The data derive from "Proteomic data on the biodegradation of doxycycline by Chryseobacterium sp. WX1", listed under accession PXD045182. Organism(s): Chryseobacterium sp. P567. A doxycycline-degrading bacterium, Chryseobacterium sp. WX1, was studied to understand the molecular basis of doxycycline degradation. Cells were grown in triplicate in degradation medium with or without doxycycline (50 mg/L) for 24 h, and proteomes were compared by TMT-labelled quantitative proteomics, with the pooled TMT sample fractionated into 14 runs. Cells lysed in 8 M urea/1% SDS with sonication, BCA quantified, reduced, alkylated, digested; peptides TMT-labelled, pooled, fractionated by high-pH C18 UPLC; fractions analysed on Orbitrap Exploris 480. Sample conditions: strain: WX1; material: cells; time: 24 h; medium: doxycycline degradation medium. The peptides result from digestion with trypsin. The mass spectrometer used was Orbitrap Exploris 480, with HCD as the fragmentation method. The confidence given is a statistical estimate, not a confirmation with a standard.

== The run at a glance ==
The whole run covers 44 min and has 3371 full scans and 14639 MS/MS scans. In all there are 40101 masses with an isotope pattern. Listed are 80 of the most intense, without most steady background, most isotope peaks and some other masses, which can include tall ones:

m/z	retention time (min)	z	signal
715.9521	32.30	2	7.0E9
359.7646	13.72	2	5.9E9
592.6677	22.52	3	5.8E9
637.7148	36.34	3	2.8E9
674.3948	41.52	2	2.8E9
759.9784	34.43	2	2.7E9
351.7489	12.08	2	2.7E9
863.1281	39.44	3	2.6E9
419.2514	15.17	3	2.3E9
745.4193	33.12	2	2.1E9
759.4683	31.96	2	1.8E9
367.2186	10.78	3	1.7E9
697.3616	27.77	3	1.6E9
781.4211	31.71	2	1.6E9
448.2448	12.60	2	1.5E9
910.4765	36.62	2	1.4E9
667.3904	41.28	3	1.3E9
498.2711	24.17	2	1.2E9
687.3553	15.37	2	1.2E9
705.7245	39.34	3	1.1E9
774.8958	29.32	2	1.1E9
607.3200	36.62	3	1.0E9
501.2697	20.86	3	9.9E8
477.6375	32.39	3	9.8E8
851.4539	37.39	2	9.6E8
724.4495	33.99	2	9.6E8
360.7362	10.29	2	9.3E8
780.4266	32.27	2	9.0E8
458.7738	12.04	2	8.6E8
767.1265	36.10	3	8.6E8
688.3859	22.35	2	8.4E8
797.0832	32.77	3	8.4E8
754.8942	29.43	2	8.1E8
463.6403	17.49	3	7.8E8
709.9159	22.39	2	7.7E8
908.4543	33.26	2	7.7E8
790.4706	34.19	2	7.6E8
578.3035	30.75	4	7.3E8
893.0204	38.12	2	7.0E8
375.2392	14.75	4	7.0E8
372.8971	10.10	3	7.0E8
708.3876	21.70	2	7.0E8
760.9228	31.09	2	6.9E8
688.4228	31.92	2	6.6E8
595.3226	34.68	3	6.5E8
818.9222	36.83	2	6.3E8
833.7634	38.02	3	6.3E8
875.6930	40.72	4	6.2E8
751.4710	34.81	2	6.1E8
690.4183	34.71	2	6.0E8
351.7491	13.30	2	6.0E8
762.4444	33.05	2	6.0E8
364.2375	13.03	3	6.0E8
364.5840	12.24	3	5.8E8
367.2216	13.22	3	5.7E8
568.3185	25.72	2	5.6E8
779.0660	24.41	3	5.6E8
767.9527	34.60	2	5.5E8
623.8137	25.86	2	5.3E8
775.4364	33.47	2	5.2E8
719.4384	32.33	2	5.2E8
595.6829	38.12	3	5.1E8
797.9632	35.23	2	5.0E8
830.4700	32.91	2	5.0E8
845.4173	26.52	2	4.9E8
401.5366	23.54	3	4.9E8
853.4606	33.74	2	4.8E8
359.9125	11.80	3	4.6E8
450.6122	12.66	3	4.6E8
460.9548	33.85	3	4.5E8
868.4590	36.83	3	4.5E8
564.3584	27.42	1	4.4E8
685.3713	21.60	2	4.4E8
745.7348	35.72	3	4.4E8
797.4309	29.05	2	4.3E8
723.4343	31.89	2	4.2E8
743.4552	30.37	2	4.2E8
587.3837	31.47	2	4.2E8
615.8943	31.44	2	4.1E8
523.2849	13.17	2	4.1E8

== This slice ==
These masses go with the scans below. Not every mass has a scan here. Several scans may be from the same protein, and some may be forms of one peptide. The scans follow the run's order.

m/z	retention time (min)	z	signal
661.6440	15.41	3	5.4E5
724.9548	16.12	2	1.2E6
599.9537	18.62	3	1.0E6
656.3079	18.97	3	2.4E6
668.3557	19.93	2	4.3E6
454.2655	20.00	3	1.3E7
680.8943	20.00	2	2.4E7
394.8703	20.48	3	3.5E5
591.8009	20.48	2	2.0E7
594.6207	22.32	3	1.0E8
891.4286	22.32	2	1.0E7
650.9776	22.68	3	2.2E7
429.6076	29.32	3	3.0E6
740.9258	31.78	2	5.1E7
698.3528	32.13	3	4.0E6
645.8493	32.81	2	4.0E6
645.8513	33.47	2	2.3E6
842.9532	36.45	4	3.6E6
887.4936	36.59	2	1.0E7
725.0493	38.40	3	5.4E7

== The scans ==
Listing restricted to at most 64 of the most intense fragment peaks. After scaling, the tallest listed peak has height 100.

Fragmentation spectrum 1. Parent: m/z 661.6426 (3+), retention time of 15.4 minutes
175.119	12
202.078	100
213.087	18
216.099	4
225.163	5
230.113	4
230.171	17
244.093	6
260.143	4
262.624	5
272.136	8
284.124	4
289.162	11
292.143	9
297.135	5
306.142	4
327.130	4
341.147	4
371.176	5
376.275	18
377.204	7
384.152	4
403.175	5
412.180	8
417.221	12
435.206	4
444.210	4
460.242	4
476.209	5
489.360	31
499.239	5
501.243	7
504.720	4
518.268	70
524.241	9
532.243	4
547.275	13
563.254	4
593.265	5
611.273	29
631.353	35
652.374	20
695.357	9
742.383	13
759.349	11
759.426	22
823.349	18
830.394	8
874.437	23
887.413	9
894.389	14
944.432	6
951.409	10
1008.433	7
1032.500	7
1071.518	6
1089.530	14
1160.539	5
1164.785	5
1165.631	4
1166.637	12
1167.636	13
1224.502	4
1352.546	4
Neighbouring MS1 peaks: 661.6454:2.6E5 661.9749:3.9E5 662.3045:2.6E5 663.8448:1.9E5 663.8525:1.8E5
Interpreted peaks:
| m/z | ion |
|---|---|
| 175.119 | y1 |
| 289.162 | y2 |
| 417.221 | y3 |
| 518.268 | y4 |
| 631.353 | y5 |
| 874.437 | y7 |
| 1032.500 | y9 |
| 1089.530 | y10 |
| 377.204 | b1 |
| 524.241 | b2 |
| 611.273 | b3 |
| 823.349 | b5 |
| 894.389 | b6 |
| 951.409 | b7 |
| 1008.433 | b8 |
| 1224.502 | b10 |
| 272.136 | y2-NH3 |
| 501.243 | y4-NH3 |
| 742.383 | y6-NH3 |
| 1071.518 | y10-H2O |
| 460.242 | b2-CH4SO |
| 547.275 | b3-CH4SO |
| 593.265 | b3-H2O |
| 830.394 | b6-CH4SO |
| 887.413 | b7-CH4SO |
| 944.432 | b8-CH4SO |
| 213.087 | internal PD |
| 216.099 | internal GGT |
| 230.113 | internal TQ |
| 244.093 | internal DQ |
| 284.124 | internal PDA |
| 341.147 | internal PDAG |
| 230.171 | cleaved tag |
Top candidate: [TMT6plex]-M[Oxidation]M[Oxidation]SPDAGGTDQITQNR
Confidence: very high, 99%
From: Vgr family protein (EU348_04380, A0A411DJ85, Chryseobacterium indologenes)

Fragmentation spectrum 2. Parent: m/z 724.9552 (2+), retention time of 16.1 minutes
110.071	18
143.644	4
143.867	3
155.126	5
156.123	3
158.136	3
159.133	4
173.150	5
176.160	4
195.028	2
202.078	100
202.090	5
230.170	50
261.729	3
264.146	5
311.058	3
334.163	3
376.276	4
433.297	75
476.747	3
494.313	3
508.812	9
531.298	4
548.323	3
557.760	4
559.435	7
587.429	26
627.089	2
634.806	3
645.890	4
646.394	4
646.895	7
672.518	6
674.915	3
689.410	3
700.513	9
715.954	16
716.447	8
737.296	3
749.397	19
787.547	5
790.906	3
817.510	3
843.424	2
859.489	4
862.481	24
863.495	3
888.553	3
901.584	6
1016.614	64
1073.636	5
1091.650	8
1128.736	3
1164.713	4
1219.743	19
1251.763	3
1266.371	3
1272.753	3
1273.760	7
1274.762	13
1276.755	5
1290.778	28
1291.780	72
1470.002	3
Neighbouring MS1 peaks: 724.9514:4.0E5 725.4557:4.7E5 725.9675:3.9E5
Interpreted peaks:
| m/z | ion |
|---|---|
| 376.276 | y1 |
| 433.297 | y2 |
| 548.323 | y3 |
| 749.397 | y5 |
| 862.481 | y6 |
| 587.429 | b1 |
| 700.513 | b2 |
| 787.547 | b3 |
| 901.584 | b4 |
| 1016.614 | b5 |
| 508.812 | b5^2 |
| 1073.636 | b6 |
| 531.298 | y3-NH3 |
| 559.435 | a1 |
| 672.518 | a2 |
| 715.954 | precursor-H2O^2 |
| 716.447 | precursor-NH3^2 |
| 230.170 | cleaved tag |
Top candidate: [TMT6plex]-K[TMT6plex]ISNDGK[TMT6plex]
Confidence: moderate, 75%
Also possible: none of these [very low, 25%]
From: S9 family peptidase (EU348_06390, A0A411DKF9, Chryseobacterium indologenes), if the peptide is right

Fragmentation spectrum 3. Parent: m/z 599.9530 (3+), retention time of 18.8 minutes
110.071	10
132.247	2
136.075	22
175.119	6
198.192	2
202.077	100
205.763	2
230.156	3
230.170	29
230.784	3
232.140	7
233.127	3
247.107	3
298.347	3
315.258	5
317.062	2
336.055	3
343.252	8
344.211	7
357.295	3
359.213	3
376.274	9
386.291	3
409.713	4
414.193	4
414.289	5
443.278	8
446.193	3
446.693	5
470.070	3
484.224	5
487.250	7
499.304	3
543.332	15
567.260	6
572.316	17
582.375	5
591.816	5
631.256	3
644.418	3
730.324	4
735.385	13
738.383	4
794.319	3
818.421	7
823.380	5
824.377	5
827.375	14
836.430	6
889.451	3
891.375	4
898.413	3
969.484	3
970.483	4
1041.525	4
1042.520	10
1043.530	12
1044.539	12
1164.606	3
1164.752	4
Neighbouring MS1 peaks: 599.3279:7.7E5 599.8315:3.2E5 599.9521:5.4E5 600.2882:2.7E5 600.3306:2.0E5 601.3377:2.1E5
Interpreted peaks:
| m/z | ion |
|---|---|
| 175.119 | y1 |
| 232.140 | y2 |
| 484.224 | y4 |
| 631.256 | y5 |
| 794.319 | y6 |
| 891.375 | y7 |
| 446.193 | y7^2 |
| 344.211 | b1 |
| 443.278 | b2 |
| 572.316 | b3 |
| 735.385 | b4 |
| 836.430 | b5 |
| 567.260 | y5-CH4SO |
| 730.324 | y6-CH4SO |
| 827.375 | y7-CH4SO |
| 414.193 | y7-CH4SO^2 |
| 898.413 | y8-CH4SO |
| 818.421 | b5-H2O |
| 889.451 | b6-H2O |
| 110.071 | imm H |
| 136.075 | imm Y |
| 230.170 | cleaved tag |
Top candidate: [TMT6plex]-NVEYTAPYM[Oxidation]HDGR
Confidence: very high, 99%
From: C-type cytochrome (EU348_12585, A0A411DNM5, Chryseobacterium indologenes)

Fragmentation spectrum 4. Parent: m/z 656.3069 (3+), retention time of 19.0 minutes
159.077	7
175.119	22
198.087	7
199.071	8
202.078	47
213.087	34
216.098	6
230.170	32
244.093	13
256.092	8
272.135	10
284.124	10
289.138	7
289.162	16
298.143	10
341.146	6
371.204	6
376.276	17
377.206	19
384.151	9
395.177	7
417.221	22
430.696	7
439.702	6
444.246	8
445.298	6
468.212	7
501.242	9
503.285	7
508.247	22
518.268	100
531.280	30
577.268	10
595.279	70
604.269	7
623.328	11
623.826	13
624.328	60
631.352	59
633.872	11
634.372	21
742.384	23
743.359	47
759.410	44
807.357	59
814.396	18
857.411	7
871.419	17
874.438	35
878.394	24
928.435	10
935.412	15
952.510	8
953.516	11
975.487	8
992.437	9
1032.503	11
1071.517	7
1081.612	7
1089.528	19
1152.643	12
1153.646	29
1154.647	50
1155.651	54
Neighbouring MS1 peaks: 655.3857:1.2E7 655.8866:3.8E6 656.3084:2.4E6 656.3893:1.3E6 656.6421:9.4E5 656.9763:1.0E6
Against scan 1, the neutral mass is about 16.01 Da lighter. The peaks in common include scan 1's y1, y2, y3, y4, y5, y7, y9 and y10. Shifted by that mass: that scan's b2 to 508.247, b3 to 595.279, b5 to 807.357, b6 to 878.394, b7 to 935.412.
Interpreted peaks:
| m/z | ion |
|---|---|
| 175.119 | y1 |
| 289.162 | y2 |
| 417.221 | y3 |
| 518.268 | y4 |
| 631.352 | y5 |
| 759.410 | y6 |
| 874.438 | y7 |
| 975.487 | y8 |
| 1032.503 | y9 |
| 1089.528 | y10 |
| 377.206 | b1 |
| 508.247 | b2 |
| 595.279 | b3 |
| 807.357 | b5 |
| 878.394 | b6 |
| 935.412 | b7 |
| 992.437 | b8 |
| 272.135 | y2-NH3 |
| 501.242 | y4-NH3 |
| 742.384 | y6-NH3 |
| 371.204 | y6-H2O^2 |
| 857.411 | y7-NH3 |
| 1071.517 | y10-H2O |
| 444.246 | b2-CH4SO |
| 531.280 | b3-CH4SO |
| 577.268 | b3-H2O |
| 743.359 | b5-CH4SO |
| 814.396 | b6-CH4SO |
| 871.419 | b7-CH4SO |
| 928.435 | b8-CH4SO |
| 159.077 | internal GT |
| 198.087 | internal GGT-H2O |
| 213.087 | internal PD |
| 216.098 | internal GGT |
| 244.093 | internal DQ |
| 284.124 | internal PDA |
| 341.146 | internal PDAG |
| 230.170 | cleaved tag |
Top candidate: [TMT6plex]-M[Oxidation]MSPDAGGTDQITQNR
Confidence: high, 95%
From: Vgr family protein (EU348_04380, A0A411DJ85, Chryseobacterium indologenes)

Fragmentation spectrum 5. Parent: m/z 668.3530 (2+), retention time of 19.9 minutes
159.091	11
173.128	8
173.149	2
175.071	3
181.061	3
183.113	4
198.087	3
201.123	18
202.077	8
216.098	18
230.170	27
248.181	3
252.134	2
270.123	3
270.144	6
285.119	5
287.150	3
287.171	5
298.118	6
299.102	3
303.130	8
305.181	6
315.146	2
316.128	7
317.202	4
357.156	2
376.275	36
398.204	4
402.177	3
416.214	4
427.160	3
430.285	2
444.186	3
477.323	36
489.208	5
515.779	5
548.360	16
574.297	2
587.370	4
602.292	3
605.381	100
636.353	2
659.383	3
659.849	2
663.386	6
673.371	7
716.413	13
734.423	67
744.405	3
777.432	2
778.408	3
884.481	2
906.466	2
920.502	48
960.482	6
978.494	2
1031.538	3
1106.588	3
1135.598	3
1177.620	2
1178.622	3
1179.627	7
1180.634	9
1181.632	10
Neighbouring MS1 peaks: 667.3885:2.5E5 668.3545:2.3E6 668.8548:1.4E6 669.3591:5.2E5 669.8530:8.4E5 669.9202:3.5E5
Interpreted peaks:
| m/z | ion |
|---|---|
| 376.275 | y1 |
| 477.323 | y2 |
| 548.360 | y3 |
| 605.381 | y4 |
| 734.423 | y5 |
| 920.502 | y6 |
| 1135.598 | y8 |
| 201.123 | b2 |
| 416.214 | b4 |
| 602.292 | b5 |
| 587.370 | y4-H2O |
| 716.413 | y5-H2O |
| 1031.538 | y7-NH3 |
| 515.779 | y7-H2O^2 |
| 183.113 | b2-H2O |
| 270.144 | b3-H2O |
| 398.204 | b4-H2O |
| 173.128 | a2 |
| 574.297 | a5 |
| 659.849 | precursor-NH3^2 |
| 175.071 | internal SS |
| 198.087 | internal SQ-H2O |
| 216.098 | internal SQ |
| 285.119 | internal SSQ-H2O |
| 287.150 | internal QW-CO |
| 298.118 | internal WE-H2O |
| 303.130 | internal SSQ |
| 315.146 | internal QW |
| 316.128 | internal WE |
| 402.177 | internal SQW |
| 444.186 | internal QWE |
| 489.208 | internal SSQW |
| 159.091 | imm W |
| 230.170 | cleaved tag |
Top candidate: ISSQWEGATK[TMT6plex]
Confidence: high, 90%
From: S9 family peptidase (EU348_06390, A0A411DKF9, Chryseobacterium indologenes)

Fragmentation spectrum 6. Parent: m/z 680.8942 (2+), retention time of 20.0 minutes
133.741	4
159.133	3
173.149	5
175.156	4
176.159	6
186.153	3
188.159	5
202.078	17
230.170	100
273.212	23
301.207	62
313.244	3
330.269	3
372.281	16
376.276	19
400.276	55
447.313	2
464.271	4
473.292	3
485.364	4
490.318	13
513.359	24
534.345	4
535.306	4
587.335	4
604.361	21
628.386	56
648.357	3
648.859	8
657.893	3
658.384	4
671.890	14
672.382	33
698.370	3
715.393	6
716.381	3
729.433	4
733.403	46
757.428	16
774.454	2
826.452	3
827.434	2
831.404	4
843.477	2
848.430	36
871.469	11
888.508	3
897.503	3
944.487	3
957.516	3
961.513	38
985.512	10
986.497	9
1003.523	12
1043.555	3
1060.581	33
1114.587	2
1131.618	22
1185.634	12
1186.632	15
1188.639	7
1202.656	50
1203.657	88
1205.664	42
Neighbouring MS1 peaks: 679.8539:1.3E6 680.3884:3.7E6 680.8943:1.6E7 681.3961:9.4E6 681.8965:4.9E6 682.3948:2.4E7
Interpreted peaks:
| m/z | ion |
|---|---|
| 376.276 | y1 |
| 490.318 | y2 |
| 604.361 | y3 |
| 733.403 | y4 |
| 848.430 | y5 |
| 961.513 | y6 |
| 1060.581 | y7 |
| 301.207 | b1 |
| 400.276 | b2 |
| 513.359 | b3 |
| 628.386 | b4 |
| 757.428 | b5 |
| 871.469 | b6 |
| 985.512 | b7 |
| 473.292 | y2-NH3 |
| 587.335 | y3-NH3 |
| 715.393 | y4-H2O |
| 716.381 | y4-NH3 |
| 831.404 | y5-NH3 |
| 944.487 | y6-NH3 |
| 1043.555 | y7-NH3 |
| 273.212 | a1 |
| 372.281 | a2 |
| 485.364 | a3 |
| 729.433 | a5 |
| 843.477 | a6 |
| 957.516 | a7 |
| 671.890 | precursor-H2O^2 |
| 672.382 | precursor-NH3^2 |
| 230.170 | cleaved tag |
Top candidate: [TMT6plex]-AVIDENNK[TMT6plex]
Confidence: very high, 99%
From: a variant or close relative of Glycine betaine/L-proline ABC transporter ATP-binding protein (EU348_15575, A0A411DQ66, Chryseobacterium indologenes)

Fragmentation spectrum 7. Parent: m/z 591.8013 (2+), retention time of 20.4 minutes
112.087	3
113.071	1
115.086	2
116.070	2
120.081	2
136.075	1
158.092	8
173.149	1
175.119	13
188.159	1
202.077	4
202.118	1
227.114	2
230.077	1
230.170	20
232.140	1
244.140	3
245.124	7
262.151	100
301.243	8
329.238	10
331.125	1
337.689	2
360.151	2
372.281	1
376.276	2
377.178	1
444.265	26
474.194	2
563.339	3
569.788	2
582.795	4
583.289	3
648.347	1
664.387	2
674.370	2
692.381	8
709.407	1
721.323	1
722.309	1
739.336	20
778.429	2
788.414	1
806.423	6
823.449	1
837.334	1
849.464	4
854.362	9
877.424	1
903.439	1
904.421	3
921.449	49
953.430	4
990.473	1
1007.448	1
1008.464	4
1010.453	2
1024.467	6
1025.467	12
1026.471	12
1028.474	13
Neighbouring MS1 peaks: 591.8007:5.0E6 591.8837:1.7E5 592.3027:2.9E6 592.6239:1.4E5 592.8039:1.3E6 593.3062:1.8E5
Interpreted peaks:
| m/z | ion |
|---|---|
| 175.119 | y1 |
| 262.151 | y2 |
| 377.178 | y3 |
| 739.336 | y6 |
| 854.362 | y7 |
| 329.238 | b1 |
| 444.265 | b2 |
| 692.381 | b4 |
| 806.423 | b5 |
| 921.449 | b6 |
| 158.092 | y1-NH3 |
| 244.140 | y2-H2O |
| 245.124 | y2-NH3 |
| 360.151 | y3-NH3 |
| 474.194 | y4-NH3 |
| 721.323 | y6-H2O |
| 722.309 | y6-NH3 |
| 837.334 | y7-NH3 |
| 674.370 | b4-H2O |
| 788.414 | b5-H2O |
| 903.439 | b6-H2O |
| 904.421 | b6-NH3 |
| 990.473 | b7-H2O |
| 301.243 | a1 |
| 563.339 | a3 |
| 664.387 | a4 |
| 778.429 | a5 |
| 582.795 | precursor-H2O^2 |
| 583.289 | precursor-NH3^2 |
| 230.077 | internal ND |
| 331.125 | internal TND |
| 112.087 | imm R-NH3 |
| 120.081 | imm F |
| 230.170 | cleaved tag |
Top candidate: [TMT6plex]-VDFTNDSR
Confidence: high, 90%
From: S9 family peptidase (EU348_06390, A0A411DKF9, Chryseobacterium indologenes)

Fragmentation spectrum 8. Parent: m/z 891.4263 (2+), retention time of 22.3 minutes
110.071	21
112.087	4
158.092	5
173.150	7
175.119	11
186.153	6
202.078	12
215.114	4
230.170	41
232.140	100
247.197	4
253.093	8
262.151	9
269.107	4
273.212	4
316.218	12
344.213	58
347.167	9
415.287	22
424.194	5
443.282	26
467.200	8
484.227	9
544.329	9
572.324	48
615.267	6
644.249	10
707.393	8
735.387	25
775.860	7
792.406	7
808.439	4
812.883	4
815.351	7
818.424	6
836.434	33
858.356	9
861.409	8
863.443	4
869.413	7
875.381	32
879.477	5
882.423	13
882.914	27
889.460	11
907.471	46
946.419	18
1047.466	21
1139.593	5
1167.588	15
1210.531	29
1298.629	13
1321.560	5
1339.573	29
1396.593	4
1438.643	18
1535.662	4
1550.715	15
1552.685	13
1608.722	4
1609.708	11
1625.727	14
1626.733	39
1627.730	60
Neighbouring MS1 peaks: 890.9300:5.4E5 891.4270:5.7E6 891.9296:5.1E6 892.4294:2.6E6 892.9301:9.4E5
Against scan 3, the neutral mass is about 16.00 Da lighter. The peaks in common include scan 3's b1, b2, b3, b4, b5, y1, y2 and y4. Shifted by that mass: that scan's y5 to 615.267, y7 to 875.381.
Interpreted peaks:
| m/z | ion |
|---|---|
| 175.119 | y1 |
| 232.140 | y2 |
| 347.167 | y3 |
| 484.227 | y4 |
| 615.267 | y5 |
| 875.381 | y7 |
| 946.419 | y8 |
| 1047.466 | y9 |
| 1210.531 | y10 |
| 1339.573 | y11 |
| 1438.643 | y12 |
| 344.213 | b1 |
| 443.282 | b2 |
| 572.324 | b3 |
| 735.387 | b4 |
| 836.434 | b5 |
| 907.471 | b6 |
| 1167.588 | b8 |
| 1298.629 | b9 |
| 1550.715 | b11 |
| 775.860 | b11^2 |
| 158.092 | y1-NH3 |
| 215.114 | y2-NH3 |
| 467.200 | y4-NH3 |
| 858.356 | y7-NH3 |
| 1321.560 | y11-H2O |
| 818.424 | b5-H2O |
| 889.460 | b6-H2O |
| 316.218 | a1 |
| 415.287 | a2 |
| 544.329 | a3 |
| 707.393 | a4 |
| 808.439 | a5 |
| 879.477 | a6 |
| 1139.593 | a8 |
| 882.423 | precursor-H2O^2 |
| 882.914 | precursor-NH3^2 |
| 253.093 | internal HD |
| 269.107 | internal MH |
| 644.249 | internal PYMHD |
| 110.071 | imm H |
| 112.087 | imm R-NH3 |
| 230.170 | cleaved tag |
Top candidate: [TMT6plex]-NVEYTAPYMHDGR
Confidence: very high, 99%
From: C-type cytochrome (EU348_12585, A0A411DNM5, Chryseobacterium indologenes)

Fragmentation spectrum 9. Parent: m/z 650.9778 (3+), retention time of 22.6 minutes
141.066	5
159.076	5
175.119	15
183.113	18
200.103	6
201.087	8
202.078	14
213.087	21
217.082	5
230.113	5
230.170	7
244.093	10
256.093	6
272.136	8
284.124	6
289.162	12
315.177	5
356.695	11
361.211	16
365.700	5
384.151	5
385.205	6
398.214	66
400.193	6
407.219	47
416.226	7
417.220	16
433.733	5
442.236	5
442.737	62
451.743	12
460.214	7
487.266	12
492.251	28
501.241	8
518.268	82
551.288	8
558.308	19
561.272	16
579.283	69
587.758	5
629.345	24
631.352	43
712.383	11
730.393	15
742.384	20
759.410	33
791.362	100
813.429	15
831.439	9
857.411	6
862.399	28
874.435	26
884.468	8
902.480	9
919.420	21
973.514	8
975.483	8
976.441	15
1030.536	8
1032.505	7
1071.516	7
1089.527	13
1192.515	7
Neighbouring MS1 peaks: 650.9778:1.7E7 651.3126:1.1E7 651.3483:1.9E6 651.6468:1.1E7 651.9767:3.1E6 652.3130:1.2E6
Against scan 4, the neutral mass is about 15.99 Da lighter. Shared peaks include that scan's y3, y4, y5, y6, y7, y8, y9 and y10. Moved by the same mass: that scan's b1 to 361.211, b2 to 492.251, b3 to 579.283, b5 to 791.362, b6 to 862.399.
Interpreted peaks:
| m/z | ion |
|---|---|
| 175.119 | y1 |
| 289.162 | y2 |
| 417.220 | y3 |
| 518.268 | y4 |
| 631.352 | y5 |
| 759.410 | y6 |
| 874.435 | y7 |
| 975.483 | y8 |
| 1032.505 | y9 |
| 1089.527 | y10 |
| 361.211 | b1 |
| 492.251 | b2 |
| 579.283 | b3 |
| 791.362 | b5 |
| 862.399 | b6 |
| 919.420 | b7 |
| 976.441 | b8 |
| 1192.515 | b10 |
| 272.136 | y2-NH3 |
| 400.193 | y3-NH3 |
| 501.241 | y4-NH3 |
| 742.384 | y6-NH3 |
| 857.411 | y7-NH3 |
| 1071.516 | y10-H2O |
| 561.272 | b3-H2O |
| 551.288 | a3 |
| 141.066 | internal GT-H2O |
| 159.076 | internal GT |
| 213.087 | internal PD |
| 217.082 | internal TD |
| 230.113 | internal TQ |
| 244.093 | internal DQ |
| 284.124 | internal PDA |
| 230.170 | cleaved tag |
Top candidate: [TMT6plex]-MMSPDAGGTDQITQNR
Confidence: very high, 99%
From: Vgr family protein (EU348_04380, A0A411DJ85, Chryseobacterium indologenes)

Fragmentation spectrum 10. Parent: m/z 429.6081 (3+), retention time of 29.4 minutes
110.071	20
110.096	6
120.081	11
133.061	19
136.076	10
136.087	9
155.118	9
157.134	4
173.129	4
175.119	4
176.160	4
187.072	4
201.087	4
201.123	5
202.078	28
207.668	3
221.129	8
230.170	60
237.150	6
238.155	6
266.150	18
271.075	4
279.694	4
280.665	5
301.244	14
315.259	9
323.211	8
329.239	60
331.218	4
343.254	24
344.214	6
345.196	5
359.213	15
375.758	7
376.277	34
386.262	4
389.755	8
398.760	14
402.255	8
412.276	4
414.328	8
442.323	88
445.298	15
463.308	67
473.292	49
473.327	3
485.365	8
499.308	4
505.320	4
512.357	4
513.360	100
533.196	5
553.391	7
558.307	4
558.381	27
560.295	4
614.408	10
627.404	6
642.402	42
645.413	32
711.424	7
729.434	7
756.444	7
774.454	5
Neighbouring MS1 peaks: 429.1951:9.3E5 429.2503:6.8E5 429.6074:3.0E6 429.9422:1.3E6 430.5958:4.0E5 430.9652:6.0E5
Interpreted peaks:
| m/z | ion |
|---|---|
| 376.277 | y1 |
| 445.298 | y2 |
| 558.381 | y3 |
| 279.694 | y3^2 |
| 645.413 | y4 |
| 323.211 | y4^2 |
| 774.454 | y5 |
| 329.239 | b1 |
| 442.323 | b2 |
| 513.360 | b3 |
| 642.402 | b4 |
| 729.434 | b5 |
| 627.404 | y4-H2O |
| 756.444 | y5-H2O |
| 711.424 | b5-H2O |
| 301.244 | a1 |
| 414.328 | a2 |
| 485.365 | a3 |
| 614.408 | a4 |
| 173.129 | internal SL-CO |
| 201.087 | internal AE |
| 201.123 | internal SL |
| 230.170 | cleaved tag |
Top candidate: [TMT6plex]-VIAESLS[Dehydrated]K[TMT6plex]
Confidence: low, 55%
Also possible: none of these [low, 45%]
From: DUF4258 domain-containing protein (EU348_16095, A0A411DQL4, Chryseobacterium indologenes), if the peptide is right

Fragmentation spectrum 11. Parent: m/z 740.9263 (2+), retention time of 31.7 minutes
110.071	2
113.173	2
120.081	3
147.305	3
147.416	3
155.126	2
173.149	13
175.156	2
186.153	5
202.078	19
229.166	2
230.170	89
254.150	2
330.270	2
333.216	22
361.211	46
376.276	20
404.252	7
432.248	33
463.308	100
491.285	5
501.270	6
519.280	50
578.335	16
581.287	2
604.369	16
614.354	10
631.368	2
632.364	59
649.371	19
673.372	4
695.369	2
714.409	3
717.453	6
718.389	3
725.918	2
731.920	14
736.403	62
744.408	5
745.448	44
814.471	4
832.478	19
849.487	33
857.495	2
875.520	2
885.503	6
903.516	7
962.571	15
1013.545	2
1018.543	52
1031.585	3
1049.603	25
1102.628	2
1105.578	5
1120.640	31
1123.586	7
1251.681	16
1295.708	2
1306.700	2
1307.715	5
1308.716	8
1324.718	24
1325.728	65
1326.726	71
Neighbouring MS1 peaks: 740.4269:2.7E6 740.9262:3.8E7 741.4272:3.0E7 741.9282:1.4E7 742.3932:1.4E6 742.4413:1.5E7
Interpreted peaks:
| m/z | ion |
|---|---|
| 376.276 | y1 |
| 463.308 | y2 |
| 578.335 | y3 |
| 649.371 | y4 |
| 736.403 | y5 |
| 849.487 | y6 |
| 962.571 | y7 |
| 1049.603 | y8 |
| 1120.640 | y9 |
| 361.211 | b1 |
| 432.248 | b2 |
| 519.280 | b3 |
| 632.364 | b4 |
| 745.448 | b5 |
| 832.478 | b6 |
| 903.516 | b7 |
| 1018.543 | b8 |
| 1105.578 | b9 |
| 718.389 | y5-H2O |
| 1031.585 | y8-H2O |
| 1102.628 | y9-H2O |
| 501.270 | b3-H2O |
| 614.354 | b4-H2O |
| 814.471 | b6-H2O |
| 885.503 | b7-H2O |
| 333.216 | a1 |
| 404.252 | a2 |
| 491.285 | a3 |
| 604.369 | a4 |
| 717.453 | a5 |
| 875.520 | a7 |
| 731.920 | precursor-H2O^2 |
| 230.170 | cleaved tag |
Top candidate: [TMT6plex]-MASLISADSK[TMT6plex]
Confidence: very high, 99%
From: C-type cytochrome (EU348_12585, A0A411DNM5, Chryseobacterium indologenes)

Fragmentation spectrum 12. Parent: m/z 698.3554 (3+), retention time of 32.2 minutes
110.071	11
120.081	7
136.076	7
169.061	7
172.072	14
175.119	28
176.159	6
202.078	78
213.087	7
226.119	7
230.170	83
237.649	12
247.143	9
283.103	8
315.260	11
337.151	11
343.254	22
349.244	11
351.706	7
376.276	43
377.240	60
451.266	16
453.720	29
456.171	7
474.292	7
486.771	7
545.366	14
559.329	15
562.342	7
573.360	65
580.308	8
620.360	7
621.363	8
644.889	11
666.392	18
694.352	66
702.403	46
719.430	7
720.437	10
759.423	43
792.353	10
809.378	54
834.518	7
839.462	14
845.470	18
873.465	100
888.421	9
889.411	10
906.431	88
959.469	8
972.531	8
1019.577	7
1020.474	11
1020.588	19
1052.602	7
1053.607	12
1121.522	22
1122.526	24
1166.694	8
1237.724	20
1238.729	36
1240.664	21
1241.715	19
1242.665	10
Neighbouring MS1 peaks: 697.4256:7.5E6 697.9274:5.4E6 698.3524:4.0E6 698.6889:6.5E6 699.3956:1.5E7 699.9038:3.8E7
Interpreted peaks:
| m/z | ion |
|---|---|
| 175.119 | y1 |
| 451.266 | y3 |
| 580.308 | y4 |
| 694.352 | y5 |
| 809.378 | y6 |
| 906.431 | y7 |
| 453.720 | y7^2 |
| 1020.474 | y8 |
| 1121.522 | y9 |
| 377.240 | b1 |
| 474.292 | b2 |
| 573.360 | b3 |
| 702.403 | b4 |
| 759.423 | b5 |
| 873.465 | b6 |
| 972.531 | b7 |
| 792.353 | y6-NH3 |
| 888.421 | y7-H2O |
| 889.411 | y7-NH3 |
| 349.244 | a1 |
| 545.366 | a3 |
| 845.470 | a6 |
| 172.072 | internal GN |
| 213.087 | internal PN[Deamidated] |
| 456.171 | internal PN[Deamidated]NE |
| 120.081 | imm F |
| 136.076 | imm Y |
| 230.170 | cleaved tag |
| 1122.526 | y9 13C |
Top candidate: [TMT6plex]-FPVEGNVTNPN[Deamidated]NEYIR
Confidence: high, 95%
From: Efflux RND transporter periplasmic adaptor subunit (EU348_05145, A0A411DJS4, Chryseobacterium indologenes)

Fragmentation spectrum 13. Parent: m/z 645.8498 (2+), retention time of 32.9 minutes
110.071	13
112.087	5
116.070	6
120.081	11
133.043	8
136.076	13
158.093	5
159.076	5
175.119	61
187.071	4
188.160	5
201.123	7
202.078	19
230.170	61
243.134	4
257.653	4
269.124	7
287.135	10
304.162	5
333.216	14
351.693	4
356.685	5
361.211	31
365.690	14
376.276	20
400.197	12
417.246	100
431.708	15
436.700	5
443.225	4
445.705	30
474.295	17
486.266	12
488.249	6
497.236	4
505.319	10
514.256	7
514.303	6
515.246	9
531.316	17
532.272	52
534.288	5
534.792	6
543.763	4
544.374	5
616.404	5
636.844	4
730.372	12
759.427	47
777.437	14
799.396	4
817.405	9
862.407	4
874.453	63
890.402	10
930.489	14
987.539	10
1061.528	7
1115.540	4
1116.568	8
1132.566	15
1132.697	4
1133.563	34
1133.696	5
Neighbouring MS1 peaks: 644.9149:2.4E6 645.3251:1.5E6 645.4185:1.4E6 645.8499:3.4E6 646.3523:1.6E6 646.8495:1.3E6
Interpreted peaks:
| m/z | ion |
|---|---|
| 175.119 | y1 |
| 304.162 | y2 |
| 417.246 | y3 |
| 532.272 | y4 |
| 817.405 | y7 |
| 930.489 | y8 |
| 361.211 | b1 |
| 474.295 | b2 |
| 531.316 | b3 |
| 759.427 | b5 |
| 874.453 | b6 |
| 987.539 | b7 |
| 158.093 | y1-NH3 |
| 287.135 | y2-NH3 |
| 515.246 | y4-NH3 |
| 799.396 | y7-H2O |
| 400.197 | y7-H2O^2 |
| 333.216 | a1 |
| 636.844 | precursor-H2O^2 |
| 243.134 | internal IE |
| 112.087 | imm R-NH3 |
| 230.170 | cleaved tag |
Top candidate: [TMT6plex]-MLGLDN[Deamidated]IER
Confidence: very high, 99%
From: Small ribosomal subunit protein uS5 (rpsE, A0A1Z3W7G6, Chryseobacterium indologenes)

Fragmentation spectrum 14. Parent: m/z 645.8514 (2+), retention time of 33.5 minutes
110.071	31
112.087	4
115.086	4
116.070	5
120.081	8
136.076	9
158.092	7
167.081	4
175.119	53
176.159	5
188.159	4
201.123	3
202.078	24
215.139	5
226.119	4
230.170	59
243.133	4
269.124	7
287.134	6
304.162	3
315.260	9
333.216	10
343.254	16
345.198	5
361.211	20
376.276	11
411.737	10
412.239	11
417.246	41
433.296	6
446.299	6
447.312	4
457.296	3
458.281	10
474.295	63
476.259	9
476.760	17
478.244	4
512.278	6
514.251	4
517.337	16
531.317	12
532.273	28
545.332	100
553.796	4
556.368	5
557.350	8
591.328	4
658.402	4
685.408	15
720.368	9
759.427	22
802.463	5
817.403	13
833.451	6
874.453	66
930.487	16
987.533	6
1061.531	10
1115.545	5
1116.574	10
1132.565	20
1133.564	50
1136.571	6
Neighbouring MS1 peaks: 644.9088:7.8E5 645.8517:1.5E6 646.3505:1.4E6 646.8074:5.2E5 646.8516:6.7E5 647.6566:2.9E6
The same precursor as scan 13. The peaks in common include scan 13's b6, b7, y1, y2, y3, y4, y7 and y8.
Interpreted peaks:
| m/z | ion |
|---|---|
| 175.119 | y1 |
| 304.162 | y2 |
| 417.246 | y3 |
| 532.273 | y4 |
| 817.403 | y7 |
| 930.487 | y8 |
| 361.211 | b1 |
| 474.295 | b2 |
| 531.317 | b3 |
| 759.427 | b5 |
| 874.453 | b6 |
| 987.533 | b7 |
| 1116.574 | b8 |
| 158.092 | y1-NH3 |
| 287.134 | y2-NH3 |
| 333.216 | a1 |
| 446.299 | a2 |
| 215.139 | internal IE-CO |
| 243.133 | internal IE |
| 112.087 | imm R-NH3 |
| 230.170 | cleaved tag |
Top candidate: [TMT6plex]-MLGLDN[Deamidated]IER
Confidence: very high, 99%
From: Small ribosomal subunit protein uS5 (rpsE, A0A1Z3W7G6, Chryseobacterium indologenes)

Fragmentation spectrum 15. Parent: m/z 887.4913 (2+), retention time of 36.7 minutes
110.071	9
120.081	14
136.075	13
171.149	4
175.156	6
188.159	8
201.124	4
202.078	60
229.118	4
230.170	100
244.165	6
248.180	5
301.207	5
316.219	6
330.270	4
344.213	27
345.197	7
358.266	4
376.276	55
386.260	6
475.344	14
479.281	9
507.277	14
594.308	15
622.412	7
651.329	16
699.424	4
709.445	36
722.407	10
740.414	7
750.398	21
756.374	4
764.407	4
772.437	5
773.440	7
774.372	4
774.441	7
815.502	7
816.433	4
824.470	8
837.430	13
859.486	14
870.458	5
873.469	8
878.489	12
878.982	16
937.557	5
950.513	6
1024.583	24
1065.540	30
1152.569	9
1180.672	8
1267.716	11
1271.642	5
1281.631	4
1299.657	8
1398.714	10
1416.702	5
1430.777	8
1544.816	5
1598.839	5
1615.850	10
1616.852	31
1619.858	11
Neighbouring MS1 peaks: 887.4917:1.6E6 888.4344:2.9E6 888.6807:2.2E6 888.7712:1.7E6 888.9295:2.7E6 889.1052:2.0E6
Interpreted peaks:
| m/z | ion |
|---|---|
| 376.276 | y1 |
| 475.344 | y2 |
| 622.412 | y3 |
| 709.445 | y4 |
| 824.470 | y5 |
| 937.557 | y6 |
| 1024.583 | y7 |
| 1180.672 | y9 |
| 1267.716 | y10 |
| 1430.777 | y11 |
| 344.213 | b1 |
| 507.277 | b2 |
| 594.308 | b3 |
| 651.329 | b4 |
| 750.398 | b5 |
| 837.430 | b6 |
| 950.513 | b7 |
| 1065.540 | b8 |
| 1152.569 | b9 |
| 1398.714 | b11 |
| 358.266 | y1-H2O |
| 1281.631 | b10-H2O |
| 316.219 | a1 |
| 479.281 | a2 |
| 722.407 | a5 |
| 878.489 | precursor-H2O^2 |
| 878.982 | precursor-NH3^2 |
| 201.124 | internal SL |
| 229.118 | internal LD |
| 120.081 | imm F |
| 136.075 | imm Y |
| 230.170 | cleaved tag |
Top candidate: [TMT6plex]-NYSGVSLDSFVK[TMT6plex]
Confidence: very high, 99%
From: Histidinol dehydrogenase (hisD, A0A411DTT5, Chryseobacterium indologenes)

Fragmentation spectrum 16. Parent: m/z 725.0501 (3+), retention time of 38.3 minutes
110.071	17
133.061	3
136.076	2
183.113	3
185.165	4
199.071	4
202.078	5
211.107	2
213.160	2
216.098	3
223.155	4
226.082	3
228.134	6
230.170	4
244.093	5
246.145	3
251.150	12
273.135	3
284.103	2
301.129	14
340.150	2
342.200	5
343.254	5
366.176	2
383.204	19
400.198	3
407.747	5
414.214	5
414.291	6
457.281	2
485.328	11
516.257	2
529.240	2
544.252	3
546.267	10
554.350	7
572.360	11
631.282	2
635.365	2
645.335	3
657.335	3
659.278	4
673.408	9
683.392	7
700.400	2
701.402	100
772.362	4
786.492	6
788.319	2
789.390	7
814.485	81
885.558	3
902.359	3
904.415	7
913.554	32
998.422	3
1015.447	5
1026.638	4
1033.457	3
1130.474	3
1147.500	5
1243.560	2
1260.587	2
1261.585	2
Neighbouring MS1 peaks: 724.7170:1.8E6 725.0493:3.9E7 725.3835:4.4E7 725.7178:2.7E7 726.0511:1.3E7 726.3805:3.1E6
Interpreted peaks:
| m/z | ion |
|---|---|
| 133.061 | y1 |
| 246.145 | y2 |
| 383.204 | y3 |
| 546.267 | y4 |
| 645.335 | y5 |
| 789.390 | y7 |
| 904.415 | y8 |
| 1033.457 | y9 |
| 1147.500 | y10 |
| 1260.587 | y11 |
| 343.254 | b1 |
| 414.291 | b2 |
| 485.328 | b3 |
| 572.360 | b4 |
| 701.402 | b5 |
| 814.485 | b6 |
| 913.554 | b7 |
| 1026.638 | b8 |
| 228.134 | y2-H2O |
| 366.176 | y3-NH3 |
| 529.240 | y4-NH3 |
| 772.362 | y7-NH3 |
| 1015.447 | y9-H2O |
| 1130.474 | y10-NH3 |
| 1243.560 | y11-NH3 |
| 554.350 | b4-H2O |
| 683.392 | b5-H2O |
| 673.408 | a5 |
| 786.492 | a6 |
| 885.558 | a7 |
| 185.165 | internal LV-CO |
| 213.160 | internal LV |
| 216.098 | internal NE-CO |
| 223.155 | internal HL-CO |
| 226.082 | internal NE-H2O |
| 244.093 | internal NE |
| 251.150 | internal HL |
| 273.135 | internal YH-CO |
| 301.129 | internal YH |
| 342.200 | internal ELV |
| 400.198 | internal VYH |
| 414.214 | internal YHL |
| 110.071 | imm H |
| 136.076 | imm Y |
| 230.170 | cleaved tag |
| 1261.585 | y11 13C |
Top candidate: [TMT6plex]-LAASELVLNEDGSVYHLN
Confidence: very high, 99%
From: Uridine phosphorylase (AOB46_10640, A0A0N0IW62, Chryseobacterium indologenes)

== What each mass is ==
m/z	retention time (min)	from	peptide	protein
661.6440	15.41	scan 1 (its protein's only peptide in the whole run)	[TMT6plex]-M[Oxidation]M[Oxidation]SPDAGGTDQITQNR	Vgr family protein (A0A411DJ85) (rests on one peptide)
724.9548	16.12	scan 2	[TMT6plex]-K[TMT6plex]ISNDGK[TMT6plex] (uncertain)	S9 family peptidase (A0A411DKF9), if the peptide is right
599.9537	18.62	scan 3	[TMT6plex]-NVEYTAPYM[Oxidation]HDGR	C-type cytochrome (A0A411DNM5)
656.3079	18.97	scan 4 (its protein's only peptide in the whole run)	[TMT6plex]-M[Oxidation]MSPDAGGTDQITQNR	Vgr family protein (A0A411DJ85) (rests on one peptide)
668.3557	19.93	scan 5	ISSQWEGATK[TMT6plex]	S9 family peptidase (A0A411DKF9)
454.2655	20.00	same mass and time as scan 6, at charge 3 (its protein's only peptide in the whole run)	[TMT6plex]-AVIDENNK[TMT6plex]	a variant or close relative of Glycine betaine/L-proline ABC transporter ATP-binding protein (A0A411DQ66) (rests on one peptide)
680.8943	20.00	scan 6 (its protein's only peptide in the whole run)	[TMT6plex]-AVIDENNK[TMT6plex]	a variant or close relative of Glycine betaine/L-proline ABC transporter ATP-binding protein (A0A411DQ66) (rests on one peptide)
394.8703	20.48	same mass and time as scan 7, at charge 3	[TMT6plex]-VDFTNDSR	S9 family peptidase (A0A411DKF9)
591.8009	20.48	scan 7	[TMT6plex]-VDFTNDSR	S9 family peptidase (A0A411DKF9)
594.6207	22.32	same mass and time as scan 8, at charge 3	[TMT6plex]-NVEYTAPYMHDGR	C-type cytochrome (A0A411DNM5)
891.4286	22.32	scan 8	[TMT6plex]-NVEYTAPYMHDGR	C-type cytochrome (A0A411DNM5)
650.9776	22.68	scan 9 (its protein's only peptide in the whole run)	[TMT6plex]-MMSPDAGGTDQITQNR	Vgr family protein (A0A411DJ85) (rests on one peptide)
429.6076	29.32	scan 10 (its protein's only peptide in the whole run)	[TMT6plex]-VIAESLS[Dehydrated]K[TMT6plex] (uncertain)	DUF4258 domain-containing protein (A0A411DQL4), if the peptide is right (rests on one peptide)
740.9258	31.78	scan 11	[TMT6plex]-MASLISADSK[TMT6plex]	C-type cytochrome (A0A411DNM5)
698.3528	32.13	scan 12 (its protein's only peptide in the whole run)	[TMT6plex]-FPVEGNVTNPN[Deamidated]NEYIR	Efflux RND transporter periplasmic adaptor subunit (A0A411DJS4) (rests on one peptide)
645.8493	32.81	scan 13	[TMT6plex]-MLGLDN[Deamidated]IER	rpsE
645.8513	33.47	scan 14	[TMT6plex]-MLGLDN[Deamidated]IER	rpsE
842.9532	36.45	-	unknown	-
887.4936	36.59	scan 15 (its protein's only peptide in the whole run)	[TMT6plex]-NYSGVSLDSFVK[TMT6plex]	hisD (rests on one peptide)
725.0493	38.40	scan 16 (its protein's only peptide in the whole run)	[TMT6plex]-LAASELVLNEDGSVYHLN	Uridine phosphorylase (A0A0N0IW62) (rests on one peptide)

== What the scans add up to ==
- Scans 3, 8 and 11: 2 peptides of C-type cytochrome (EU348_12585, A0A411DNM5, Chryseobacterium indologenes). These scans cover residues 189-198 and 274-286 of its 349 residues.
- Scans 5 and 7: 2 peptides of S9 family peptidase (EU348_06390, A0A411DKF9, Chryseobacterium indologenes). These scans cover residues 79-86 and 437-446 of its 964 residues. Scan 2 may belong here too.